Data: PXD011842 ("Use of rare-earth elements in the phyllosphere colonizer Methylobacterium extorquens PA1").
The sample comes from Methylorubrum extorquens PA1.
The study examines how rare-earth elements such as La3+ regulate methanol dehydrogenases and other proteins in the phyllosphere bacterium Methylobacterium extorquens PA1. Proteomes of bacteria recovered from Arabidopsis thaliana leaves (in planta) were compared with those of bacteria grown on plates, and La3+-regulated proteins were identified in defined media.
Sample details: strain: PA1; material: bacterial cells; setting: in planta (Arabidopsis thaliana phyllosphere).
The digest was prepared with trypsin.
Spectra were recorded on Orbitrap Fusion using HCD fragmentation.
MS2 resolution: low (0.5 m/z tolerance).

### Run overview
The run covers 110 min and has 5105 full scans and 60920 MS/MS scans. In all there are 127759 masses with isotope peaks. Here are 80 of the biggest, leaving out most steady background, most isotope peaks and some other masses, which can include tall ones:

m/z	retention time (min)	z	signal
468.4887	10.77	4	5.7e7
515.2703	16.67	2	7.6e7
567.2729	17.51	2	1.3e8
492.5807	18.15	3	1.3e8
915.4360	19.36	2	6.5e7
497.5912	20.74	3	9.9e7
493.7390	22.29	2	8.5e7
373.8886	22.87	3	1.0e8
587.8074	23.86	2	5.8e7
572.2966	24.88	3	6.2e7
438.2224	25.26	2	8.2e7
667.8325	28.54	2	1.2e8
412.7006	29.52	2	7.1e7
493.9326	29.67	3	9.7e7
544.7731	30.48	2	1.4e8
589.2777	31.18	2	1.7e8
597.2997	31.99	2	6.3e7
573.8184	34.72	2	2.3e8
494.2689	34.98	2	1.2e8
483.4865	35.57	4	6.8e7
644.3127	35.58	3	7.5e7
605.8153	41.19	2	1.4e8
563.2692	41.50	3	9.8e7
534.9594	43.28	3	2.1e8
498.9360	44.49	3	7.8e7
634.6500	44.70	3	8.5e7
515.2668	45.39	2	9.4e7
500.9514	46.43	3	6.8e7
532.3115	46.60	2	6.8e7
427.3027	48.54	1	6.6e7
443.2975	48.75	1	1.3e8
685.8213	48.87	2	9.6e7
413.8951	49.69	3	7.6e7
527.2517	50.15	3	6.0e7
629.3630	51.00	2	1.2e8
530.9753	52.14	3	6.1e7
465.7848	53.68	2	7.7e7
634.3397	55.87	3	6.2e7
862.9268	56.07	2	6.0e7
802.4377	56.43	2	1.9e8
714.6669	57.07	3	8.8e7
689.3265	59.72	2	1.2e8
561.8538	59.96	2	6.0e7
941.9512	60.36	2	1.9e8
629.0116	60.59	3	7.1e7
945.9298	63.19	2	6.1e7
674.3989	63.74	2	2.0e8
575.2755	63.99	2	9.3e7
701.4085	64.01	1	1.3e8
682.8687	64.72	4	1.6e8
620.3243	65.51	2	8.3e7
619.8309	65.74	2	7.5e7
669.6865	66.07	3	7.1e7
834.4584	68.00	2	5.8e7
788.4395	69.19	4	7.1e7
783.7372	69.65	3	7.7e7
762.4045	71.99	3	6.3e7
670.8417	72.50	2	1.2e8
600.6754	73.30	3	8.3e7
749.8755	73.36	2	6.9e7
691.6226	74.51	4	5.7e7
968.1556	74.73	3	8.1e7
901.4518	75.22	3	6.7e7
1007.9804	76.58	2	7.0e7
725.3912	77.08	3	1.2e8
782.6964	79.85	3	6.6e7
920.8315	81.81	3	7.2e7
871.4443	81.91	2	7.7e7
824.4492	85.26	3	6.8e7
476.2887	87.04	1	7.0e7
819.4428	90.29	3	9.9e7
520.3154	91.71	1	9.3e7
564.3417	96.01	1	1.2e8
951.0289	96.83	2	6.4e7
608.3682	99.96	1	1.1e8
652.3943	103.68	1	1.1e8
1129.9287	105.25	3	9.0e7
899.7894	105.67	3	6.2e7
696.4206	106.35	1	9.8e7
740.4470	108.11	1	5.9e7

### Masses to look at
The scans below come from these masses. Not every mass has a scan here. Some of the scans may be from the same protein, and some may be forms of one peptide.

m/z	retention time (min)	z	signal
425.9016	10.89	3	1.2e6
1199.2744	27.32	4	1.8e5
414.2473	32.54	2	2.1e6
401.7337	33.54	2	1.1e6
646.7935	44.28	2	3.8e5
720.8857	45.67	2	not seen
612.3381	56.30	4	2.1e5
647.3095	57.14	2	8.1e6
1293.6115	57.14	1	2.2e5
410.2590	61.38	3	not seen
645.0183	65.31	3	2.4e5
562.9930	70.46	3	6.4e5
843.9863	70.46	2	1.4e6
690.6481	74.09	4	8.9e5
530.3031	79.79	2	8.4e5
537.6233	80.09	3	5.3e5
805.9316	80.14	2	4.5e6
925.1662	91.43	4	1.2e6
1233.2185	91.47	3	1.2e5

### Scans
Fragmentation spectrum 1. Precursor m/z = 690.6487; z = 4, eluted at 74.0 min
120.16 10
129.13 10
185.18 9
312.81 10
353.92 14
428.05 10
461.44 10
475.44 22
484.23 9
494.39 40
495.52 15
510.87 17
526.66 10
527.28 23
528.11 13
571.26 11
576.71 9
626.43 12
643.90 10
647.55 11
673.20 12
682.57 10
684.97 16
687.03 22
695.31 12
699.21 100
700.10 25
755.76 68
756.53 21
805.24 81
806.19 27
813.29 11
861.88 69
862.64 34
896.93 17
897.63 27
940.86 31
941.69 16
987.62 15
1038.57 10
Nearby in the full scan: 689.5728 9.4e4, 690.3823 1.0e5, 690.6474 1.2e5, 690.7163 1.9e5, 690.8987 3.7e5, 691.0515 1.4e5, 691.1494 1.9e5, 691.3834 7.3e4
Marked peaks: [(699.21, "y12(2+)"), (755.76, "y13(2+)"), (805.24, "y14(2+)"), (861.88, "y15(2+)"), (896.93, "y16(2+)"), (940.86, "y17(2+)"), (428.05, "b4"), (527.28, "b5"), (312.81, "b6(2+)"), (695.31, "b7"), (484.23, "b10(2+)"), (1038.57, "b11"), (682.57, "b14(2+)")]
Ranking:
  GRVDVPAGQSALVLPQRPYLPLGSLR (prob. 0.90)

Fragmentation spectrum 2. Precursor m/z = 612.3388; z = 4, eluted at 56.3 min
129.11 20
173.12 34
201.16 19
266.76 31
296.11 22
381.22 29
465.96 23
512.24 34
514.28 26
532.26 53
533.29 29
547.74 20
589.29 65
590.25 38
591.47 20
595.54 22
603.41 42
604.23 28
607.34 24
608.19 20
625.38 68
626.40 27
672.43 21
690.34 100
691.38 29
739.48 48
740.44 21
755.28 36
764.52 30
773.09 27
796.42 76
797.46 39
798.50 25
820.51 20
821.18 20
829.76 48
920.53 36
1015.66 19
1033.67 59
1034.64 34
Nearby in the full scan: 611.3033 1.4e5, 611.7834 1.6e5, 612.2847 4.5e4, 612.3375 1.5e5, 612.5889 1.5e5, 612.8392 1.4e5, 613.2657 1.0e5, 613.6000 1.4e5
Marked peaks: [(532.26, "y6"), (589.29, "y7"), (690.34, "y8"), (607.34, "b6"), (1033.67, "b10"), (773.09, "b16(2+)"), (829.76, "b17(2+)"), (129.11, "y1-18"), (514.28, "y6-18"), (672.43, "y8-18"), (820.51, "b17-18(2+)"), (920.53, "y20(2+) or b9"), (691.38, "y8 13C"), (1034.64, "b10 13C")]
Ranking:
  EIVHAGALELPKGGATLVTGPSGSGK (prob. 0.90)

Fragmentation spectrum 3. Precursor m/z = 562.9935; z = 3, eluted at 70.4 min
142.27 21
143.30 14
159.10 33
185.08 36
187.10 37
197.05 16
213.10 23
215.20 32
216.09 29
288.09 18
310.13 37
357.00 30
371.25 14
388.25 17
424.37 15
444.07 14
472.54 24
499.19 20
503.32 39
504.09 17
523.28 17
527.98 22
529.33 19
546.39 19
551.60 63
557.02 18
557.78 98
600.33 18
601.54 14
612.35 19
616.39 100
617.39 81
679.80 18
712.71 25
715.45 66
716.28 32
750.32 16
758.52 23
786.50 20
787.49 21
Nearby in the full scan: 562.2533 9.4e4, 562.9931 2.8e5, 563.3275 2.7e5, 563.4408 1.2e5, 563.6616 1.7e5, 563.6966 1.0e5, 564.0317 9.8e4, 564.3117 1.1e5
Marked peaks: [(388.25, "y3"), (503.32, "y4"), (616.39, "y5"), (715.45, "y6"), (786.50, "y7"), (215.20, "b2"), (371.25, "y3-17"), (187.10, "a2"), (787.49, "b8 or y15(2+)"), (557.02, "prec-18(3+)"), (716.28, "y6 13C")]
Ranking:
  ITIVTTGTNAVIDQIK (prob. 0.99)

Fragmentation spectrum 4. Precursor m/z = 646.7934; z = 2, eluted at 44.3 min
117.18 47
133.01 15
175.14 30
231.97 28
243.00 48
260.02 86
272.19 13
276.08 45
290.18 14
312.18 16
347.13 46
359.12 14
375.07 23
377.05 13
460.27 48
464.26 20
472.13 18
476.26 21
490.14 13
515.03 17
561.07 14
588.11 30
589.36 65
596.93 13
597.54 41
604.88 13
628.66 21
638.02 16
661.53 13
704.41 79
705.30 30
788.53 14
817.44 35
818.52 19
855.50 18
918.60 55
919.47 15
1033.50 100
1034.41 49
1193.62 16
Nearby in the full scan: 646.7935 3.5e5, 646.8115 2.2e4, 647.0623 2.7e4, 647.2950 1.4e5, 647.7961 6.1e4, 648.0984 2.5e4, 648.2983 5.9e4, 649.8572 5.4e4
Marked peaks: [(175.14, "y1"), (290.18, "y2"), (460.27, "y4"), (589.36, "y5"), (704.41, "y6"), (817.44, "y7"), (918.60, "y8"), (1033.50, "y9"), (1193.62, "y10"), (597.54, "y10(2+)"), (260.02, "b2"), (375.07, "b3"), (476.26, "b4"), (272.19, "y2-18"), (231.97, "a2"), (347.13, "y3 or a3"), (638.02, "prec-18(2+)"), (705.30, "y6 13C"), (818.52, "y7 13C"), (919.47, "y8 13C"), (1034.41, "y9 13C")]
Ranking:
  VC[Carbamidomethyl]DTLDEIGDR (prob. 0.99)

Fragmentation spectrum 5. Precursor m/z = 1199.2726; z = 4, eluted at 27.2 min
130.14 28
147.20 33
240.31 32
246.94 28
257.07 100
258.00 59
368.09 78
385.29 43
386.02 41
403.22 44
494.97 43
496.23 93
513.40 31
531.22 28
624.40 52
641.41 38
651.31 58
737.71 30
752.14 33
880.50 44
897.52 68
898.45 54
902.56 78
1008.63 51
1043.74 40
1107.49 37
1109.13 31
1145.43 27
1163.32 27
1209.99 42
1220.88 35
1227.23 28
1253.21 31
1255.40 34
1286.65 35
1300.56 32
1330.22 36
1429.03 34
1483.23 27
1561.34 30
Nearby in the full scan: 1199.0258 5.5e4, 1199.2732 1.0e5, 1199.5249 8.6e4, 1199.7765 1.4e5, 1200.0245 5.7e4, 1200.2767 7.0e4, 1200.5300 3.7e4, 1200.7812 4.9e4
Marked peaks: no assignments
Ranking: unassigned

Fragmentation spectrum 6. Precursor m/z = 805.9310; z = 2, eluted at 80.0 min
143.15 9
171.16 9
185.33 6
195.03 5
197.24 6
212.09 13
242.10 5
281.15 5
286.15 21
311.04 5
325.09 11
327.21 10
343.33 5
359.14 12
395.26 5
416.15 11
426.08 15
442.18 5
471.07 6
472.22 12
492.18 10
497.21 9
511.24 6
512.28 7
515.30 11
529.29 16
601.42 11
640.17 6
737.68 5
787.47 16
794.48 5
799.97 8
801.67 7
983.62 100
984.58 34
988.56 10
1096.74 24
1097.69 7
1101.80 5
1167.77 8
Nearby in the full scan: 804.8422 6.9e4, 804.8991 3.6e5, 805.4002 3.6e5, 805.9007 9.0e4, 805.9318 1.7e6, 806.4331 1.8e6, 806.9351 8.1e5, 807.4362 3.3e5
Marked peaks: [(359.14, "y3"), (472.22, "y4"), (601.42, "y5"), (787.47, "y6"), (983.62, "y8"), (492.18, "y8(2+)"), (1096.74, "y9"), (1167.77, "y10"), (171.16, "b2"), (286.15, "b3"), (515.30, "b6"), (497.21, "b6-18"), (143.15, "a2"), (416.15, "a5"), (984.58, "y8 13C"), (1097.69, "y9 13C")]
Ranking:
  AVDASALPVWELPSR (prob. 0.99)

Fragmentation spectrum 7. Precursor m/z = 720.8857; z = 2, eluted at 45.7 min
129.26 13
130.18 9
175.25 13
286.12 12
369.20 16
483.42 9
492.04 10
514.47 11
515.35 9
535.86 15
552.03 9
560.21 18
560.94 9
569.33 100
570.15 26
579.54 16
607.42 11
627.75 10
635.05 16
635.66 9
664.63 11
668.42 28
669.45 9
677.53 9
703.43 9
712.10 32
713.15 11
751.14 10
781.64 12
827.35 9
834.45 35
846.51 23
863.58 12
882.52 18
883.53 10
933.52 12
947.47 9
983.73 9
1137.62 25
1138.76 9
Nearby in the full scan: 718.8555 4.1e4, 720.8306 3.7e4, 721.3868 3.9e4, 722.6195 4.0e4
Marked peaks: [(175.25, "y1"), (369.20, "y3"), (569.33, "y5"), (668.42, "y6"), (882.52, "y8"), (1137.62, "y11"), (635.05, "y12(2+)"), (483.42, "y9-18(2+)"), (286.12, "b3-18"), (712.10, "prec-18(2+)"), (570.15, "y5 13C"), (669.45, "y6 13C"), (883.53, "y8 13C"), (1138.76, "y11 13C")]
Ranking:
  ATMPGTTIVSIGHR (prob. 0.99)

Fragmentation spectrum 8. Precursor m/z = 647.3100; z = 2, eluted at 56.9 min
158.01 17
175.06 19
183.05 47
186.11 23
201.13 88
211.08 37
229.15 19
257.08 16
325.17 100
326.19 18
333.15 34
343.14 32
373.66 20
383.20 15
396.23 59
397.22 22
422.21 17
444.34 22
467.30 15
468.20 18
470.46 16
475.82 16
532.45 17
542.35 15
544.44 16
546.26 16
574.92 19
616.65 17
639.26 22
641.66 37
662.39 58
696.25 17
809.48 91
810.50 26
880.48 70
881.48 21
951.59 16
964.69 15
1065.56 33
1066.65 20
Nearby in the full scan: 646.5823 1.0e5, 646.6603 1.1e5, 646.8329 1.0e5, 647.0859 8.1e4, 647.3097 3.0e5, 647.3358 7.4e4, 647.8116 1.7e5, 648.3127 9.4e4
Marked peaks: [(333.15, "y2"), (662.39, "y5"), (809.48, "y6"), (880.48, "y7"), (951.59, "y8"), (1065.56, "y9"), (229.15, "b2"), (343.14, "b3"), (444.34, "y3-18"), (211.08, "b2-18"), (325.17, "b3-18"), (396.23, "b4-18"), (467.30, "b5-18"), (468.20, "b5-17"), (201.13, "a2"), (810.50, "y6 13C"), (881.48, "y7 13C"), (1066.65, "y9 13C")]
Ranking:
  EVNAAFAEEWK (prob. 0.99)

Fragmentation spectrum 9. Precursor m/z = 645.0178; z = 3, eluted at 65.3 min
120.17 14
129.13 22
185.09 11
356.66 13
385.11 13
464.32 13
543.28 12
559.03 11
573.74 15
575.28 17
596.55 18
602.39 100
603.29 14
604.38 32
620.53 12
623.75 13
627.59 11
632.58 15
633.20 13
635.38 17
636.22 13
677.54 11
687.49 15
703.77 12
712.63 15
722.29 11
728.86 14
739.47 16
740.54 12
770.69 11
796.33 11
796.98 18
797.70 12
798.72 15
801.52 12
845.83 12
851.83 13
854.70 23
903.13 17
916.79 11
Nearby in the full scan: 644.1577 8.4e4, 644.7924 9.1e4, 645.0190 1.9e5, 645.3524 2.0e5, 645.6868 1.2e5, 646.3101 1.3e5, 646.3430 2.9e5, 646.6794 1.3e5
Marked peaks: no assignments
Ranking: unidentified

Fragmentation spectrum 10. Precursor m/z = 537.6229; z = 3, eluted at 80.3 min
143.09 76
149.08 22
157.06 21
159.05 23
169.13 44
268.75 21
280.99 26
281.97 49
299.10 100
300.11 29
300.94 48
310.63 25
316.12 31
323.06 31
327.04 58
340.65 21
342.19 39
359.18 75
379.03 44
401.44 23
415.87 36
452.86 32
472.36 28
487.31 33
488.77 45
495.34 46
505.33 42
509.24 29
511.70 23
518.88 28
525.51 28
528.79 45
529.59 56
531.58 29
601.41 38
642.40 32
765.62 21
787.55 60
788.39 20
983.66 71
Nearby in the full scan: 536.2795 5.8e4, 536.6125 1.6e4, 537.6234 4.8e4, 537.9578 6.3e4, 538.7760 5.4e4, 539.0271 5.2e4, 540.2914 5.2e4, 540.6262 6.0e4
The same neutral mass as scan 6, in a different charge state and at about the same time. The peaks in common include that scan's y3, y4, y5, y6 and y8.
Marked peaks: [(359.18, "y3"), (472.36, "y4"), (601.41, "y5"), (787.55, "y6"), (983.66, "y8"), (157.06, "y1-18"), (143.09, "a2"), (159.05, "Imm-W"), (788.39, "y6 13C")]
Ranking:
  AVDASALPVWELPSR (prob. 0.90)

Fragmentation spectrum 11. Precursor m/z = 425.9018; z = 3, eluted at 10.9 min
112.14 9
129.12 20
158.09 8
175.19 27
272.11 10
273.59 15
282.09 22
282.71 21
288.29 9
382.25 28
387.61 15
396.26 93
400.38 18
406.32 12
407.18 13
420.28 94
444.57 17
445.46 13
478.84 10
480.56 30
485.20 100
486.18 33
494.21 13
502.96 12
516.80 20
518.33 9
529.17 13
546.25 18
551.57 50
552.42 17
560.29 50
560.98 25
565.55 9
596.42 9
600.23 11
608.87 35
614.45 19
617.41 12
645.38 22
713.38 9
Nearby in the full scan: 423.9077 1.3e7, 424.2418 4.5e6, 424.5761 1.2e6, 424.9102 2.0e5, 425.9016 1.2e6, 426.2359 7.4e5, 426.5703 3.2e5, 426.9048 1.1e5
Marked peaks: [(175.19, "y1"), (485.20, "y4"), (614.45, "y5"), (713.38, "y6"), (516.80, "y8(2+)"), (560.29, "y9(2+)"), (407.18, "b3"), (396.26, "b6(2+)"), (494.21, "b8(2+)"), (551.57, "b9(2+)"), (546.25, "b4-17"), (129.12, "a1"), (420.28, "prec-18(3+)"), (486.18, "y4 13C")]
Ranking:
  RSYRVEPVNR (prob. 0.99)

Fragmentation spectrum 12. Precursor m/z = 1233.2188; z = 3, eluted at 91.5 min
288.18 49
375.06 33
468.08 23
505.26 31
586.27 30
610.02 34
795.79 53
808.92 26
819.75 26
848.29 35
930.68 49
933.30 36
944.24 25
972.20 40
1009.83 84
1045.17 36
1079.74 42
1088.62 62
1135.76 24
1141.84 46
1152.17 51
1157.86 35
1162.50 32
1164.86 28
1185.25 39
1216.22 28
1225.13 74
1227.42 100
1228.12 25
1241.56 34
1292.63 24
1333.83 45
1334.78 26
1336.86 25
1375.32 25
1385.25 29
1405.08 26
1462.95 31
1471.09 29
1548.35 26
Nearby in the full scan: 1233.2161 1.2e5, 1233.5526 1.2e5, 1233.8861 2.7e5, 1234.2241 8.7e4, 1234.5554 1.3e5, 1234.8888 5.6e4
Marked peaks: [(288.18, "y2"), (930.68, "y8"), (610.02, "y11(2+)"), (1333.83, "y12"), (1462.95, "y13"), (808.92, "y21(3+)"), (375.06, "b3"), (1009.83, "b17(2+)"), (1045.17, "b18(2+)"), (1548.35, "b27(2+)"), (1227.42, "prec-18(3+)"), (1334.78, "y12 13C")]
Ranking:
  VC[Carbamidomethyl]DTLDEIGDRYHEAQDAFEDC[Carbamidomethyl]GADIVSIDLR (prob. 0.90)

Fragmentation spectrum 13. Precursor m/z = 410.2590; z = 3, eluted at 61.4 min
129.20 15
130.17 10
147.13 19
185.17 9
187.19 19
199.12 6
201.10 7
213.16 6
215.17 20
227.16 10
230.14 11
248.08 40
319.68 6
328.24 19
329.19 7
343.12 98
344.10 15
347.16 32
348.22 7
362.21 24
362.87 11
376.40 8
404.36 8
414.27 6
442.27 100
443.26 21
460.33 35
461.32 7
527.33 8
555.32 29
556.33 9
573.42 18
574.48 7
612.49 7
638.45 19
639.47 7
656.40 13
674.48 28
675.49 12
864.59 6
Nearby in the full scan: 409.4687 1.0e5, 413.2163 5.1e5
Marked peaks: [(147.13, "y1"), (248.08, "y2"), (347.16, "y3"), (460.33, "y4"), (573.42, "y5"), (674.48, "y6"), (343.12, "b3"), (442.27, "b4"), (555.32, "b5"), (656.40, "b6"), (230.14, "y2-18"), (319.68, "b6-18(2+)"), (376.40, "b7-18(2+)"), (864.59, "b8-18"), (414.27, "a4"), (129.20, "a1 or y1-18"), (404.36, "prec-18(3+)"), (461.32, "y4 13C"), (556.33, "b5 13C"), (574.48, "y5 13C"), (675.49, "y6 13C")]
Ranking:
  RADVLTLLVTK (prob. 0.99)

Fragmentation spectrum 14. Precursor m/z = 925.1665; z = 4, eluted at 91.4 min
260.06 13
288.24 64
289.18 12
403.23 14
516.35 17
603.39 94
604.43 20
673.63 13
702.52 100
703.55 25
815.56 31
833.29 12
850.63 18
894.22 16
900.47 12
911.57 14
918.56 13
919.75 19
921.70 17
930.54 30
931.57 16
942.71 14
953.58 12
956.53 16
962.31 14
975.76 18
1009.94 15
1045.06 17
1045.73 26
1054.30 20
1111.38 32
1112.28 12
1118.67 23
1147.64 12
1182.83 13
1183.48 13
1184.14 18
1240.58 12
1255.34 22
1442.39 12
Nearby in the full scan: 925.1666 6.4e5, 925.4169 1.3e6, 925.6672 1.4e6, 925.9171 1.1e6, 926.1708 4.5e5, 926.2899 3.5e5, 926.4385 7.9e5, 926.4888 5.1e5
The same neutral mass as scan 12, in a different charge state and at about the same time. Shared peaks include scan 12's b18(2+), y2 and y8.
Marked peaks: [(288.24, "y2"), (403.23, "y3"), (516.35, "y4"), (603.39, "y5"), (702.52, "y6"), (815.56, "y7"), (930.54, "y8"), (260.06, "b2"), (833.29, "b7"), (673.63, "b17(3+)"), (1045.06, "b18(2+)"), (1118.67, "b19(2+)"), (1183.48, "b20(2+)"), (1240.58, "b21(2+)"), (1442.39, "b25(2+)"), (953.58, "y17-18(2+)"), (918.56, "a8 or y24(3+)"), (604.43, "y5 13C"), (703.55, "y6 13C"), (931.57, "y8 13C")]
Ranking:
  VC[Carbamidomethyl]DTLDEIGDRYHEAQDAFEDC[Carbamidomethyl]GADIVSIDLR (prob. 0.99)

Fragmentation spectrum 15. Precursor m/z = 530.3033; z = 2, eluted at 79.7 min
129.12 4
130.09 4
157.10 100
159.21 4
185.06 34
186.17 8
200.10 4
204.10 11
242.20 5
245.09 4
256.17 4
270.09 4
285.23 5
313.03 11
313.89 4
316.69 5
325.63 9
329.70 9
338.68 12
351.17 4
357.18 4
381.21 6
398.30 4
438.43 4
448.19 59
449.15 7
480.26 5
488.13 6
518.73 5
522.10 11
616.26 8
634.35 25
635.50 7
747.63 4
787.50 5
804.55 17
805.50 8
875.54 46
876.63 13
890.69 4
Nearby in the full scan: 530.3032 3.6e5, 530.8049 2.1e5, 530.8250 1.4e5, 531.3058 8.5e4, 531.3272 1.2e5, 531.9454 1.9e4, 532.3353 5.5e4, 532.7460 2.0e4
Marked peaks: [(204.10, "y2"), (351.17, "y3"), (448.19, "y4"), (634.35, "y5"), (804.55, "y7"), (875.54, "y8"), (438.43, "y8(2+)"), (185.06, "b2"), (256.17, "b3"), (313.03, "b4"), (129.12, "y1-18"), (616.26, "y5-18"), (157.10, "a2"), (285.23, "a4"), (398.30, "a5"), (522.10, "prec-17(2+)"), (159.21, "Imm-W"), (449.15, "y4 13C"), (635.50, "y5 13C"), (805.50, "y7 13C"), (876.63, "y8 13C")]
Ranking:
  AIAGIWPFGK (prob. 0.99)

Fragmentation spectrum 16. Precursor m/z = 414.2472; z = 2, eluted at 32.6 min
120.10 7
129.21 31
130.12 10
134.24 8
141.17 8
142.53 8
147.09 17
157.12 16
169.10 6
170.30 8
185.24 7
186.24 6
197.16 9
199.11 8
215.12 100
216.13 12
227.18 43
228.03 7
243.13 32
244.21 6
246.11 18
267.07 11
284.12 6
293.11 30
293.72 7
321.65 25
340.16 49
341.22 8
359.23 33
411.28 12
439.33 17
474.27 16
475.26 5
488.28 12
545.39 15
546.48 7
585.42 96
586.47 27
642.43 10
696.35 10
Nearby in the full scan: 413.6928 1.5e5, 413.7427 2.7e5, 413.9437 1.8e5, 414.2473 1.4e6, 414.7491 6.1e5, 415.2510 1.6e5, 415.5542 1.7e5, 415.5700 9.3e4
Marked peaks: [(147.09, "y1"), (246.11, "y2"), (359.23, "y3"), (488.28, "y4"), (585.42, "y5"), (293.11, "y5(2+)"), (243.13, "b2"), (340.16, "b3"), (284.12, "y5-18(2+)"), (696.35, "y6-18"), (215.12, "a2"), (586.47, "y5 13C")]
Ranking:
  IEPEIVK (prob. 0.90)

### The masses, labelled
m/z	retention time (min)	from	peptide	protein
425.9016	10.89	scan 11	RSYRVEPVNR	Putative aliphatic sulfonates-binding protein (B7KX13)
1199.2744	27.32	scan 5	unknown	-
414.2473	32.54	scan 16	IEPEIVK	Putative aliphatic sulfonates-binding protein (B7KX13)
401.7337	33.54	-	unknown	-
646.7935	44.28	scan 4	VC[Carbamidomethyl]DTLDEIGDR	Lysozyme inhibitor LprI N-terminal domain-containing protein (A0A1S1P1E2)
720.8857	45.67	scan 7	ATMPGTTIVSIGHR	Putative ABC transporter, fused permease and ATPase components, putative membrane protein (A0A2N9AJM4)
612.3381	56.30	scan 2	EIVHAGALELPKGGATLVTGPSGSGK	Putative ABC transporter, fused permease and ATPase components, putative membrane protein (A0A2N9AJM4)
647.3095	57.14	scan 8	EVNAAFAEEWK	Sulfate ABC transporter substrate-binding protein (A0AAX3WGA7)
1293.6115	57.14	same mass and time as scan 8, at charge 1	EVNAAFAEEWK	Sulfate ABC transporter substrate-binding protein (A0AAX3WGA7)
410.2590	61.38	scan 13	RADVLTLLVTK	Putative aliphatic sulfonates-binding protein (B7KX13)
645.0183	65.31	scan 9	unknown	-
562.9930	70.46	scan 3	ITIVTTGTNAVIDQIK	ilvN
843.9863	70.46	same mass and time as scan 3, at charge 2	ITIVTTGTNAVIDQIK	ilvN
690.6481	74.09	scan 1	GRVDVPAGQSALVLPQRPYLPLGSLR	Putative ABC transporter, fused permease and ATPase components, putative membrane protein (A0A2N9AJM4)
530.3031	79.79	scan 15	AIAGIWPFGK	Putative ABC transporter, fused permease and ATPase components, putative membrane protein (A0A2N9AJM4)
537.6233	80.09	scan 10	AVDASALPVWELPSR	Putative aliphatic sulfonates-binding protein (B7KX13)
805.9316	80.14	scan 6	AVDASALPVWELPSR	Putative aliphatic sulfonates-binding protein (B7KX13)
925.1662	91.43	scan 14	VC[Carbamidomethyl]DTLDEIGDRYHEAQDAFEDC[Carbamidomethyl]GADIVSIDLR	Lysozyme inhibitor LprI N-terminal domain-containing protein (A0A1S1P1E2)
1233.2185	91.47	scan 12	VC[Carbamidomethyl]DTLDEIGDRYHEAQDAFEDC[Carbamidomethyl]GADIVSIDLR	Lysozyme inhibitor LprI N-terminal domain-containing protein (A0A1S1P1E2)

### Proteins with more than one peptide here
- Scans 1, 2, 7 and 15: 4 peptides of Putative ABC transporter, fused permease and ATPase components, putative membrane protein (TK0001_0830, A0A2N9AJM4, Methylorubrum extorquens). These scans cover residues 505-530, 536-571 and 658-671 of its 704 residues.
- Scans 4, 12 and 14: 2 peptides of Lysozyme inhibitor LprI N-terminal domain-containing protein (BK022_18735, A0A1S1P1E2, Methylorubrum extorquens). These scans cover residues 61-92 of its 108 residues.
- Scans 6, 10, 11, 13 and 16: 4 peptides of Putative aliphatic sulfonates-binding protein (Mchl_3719, B7KX13, Methylorubrum extorquens). These scans cover residues 228-238, 263-269, 275-284 and 306-320 of its 320 residues.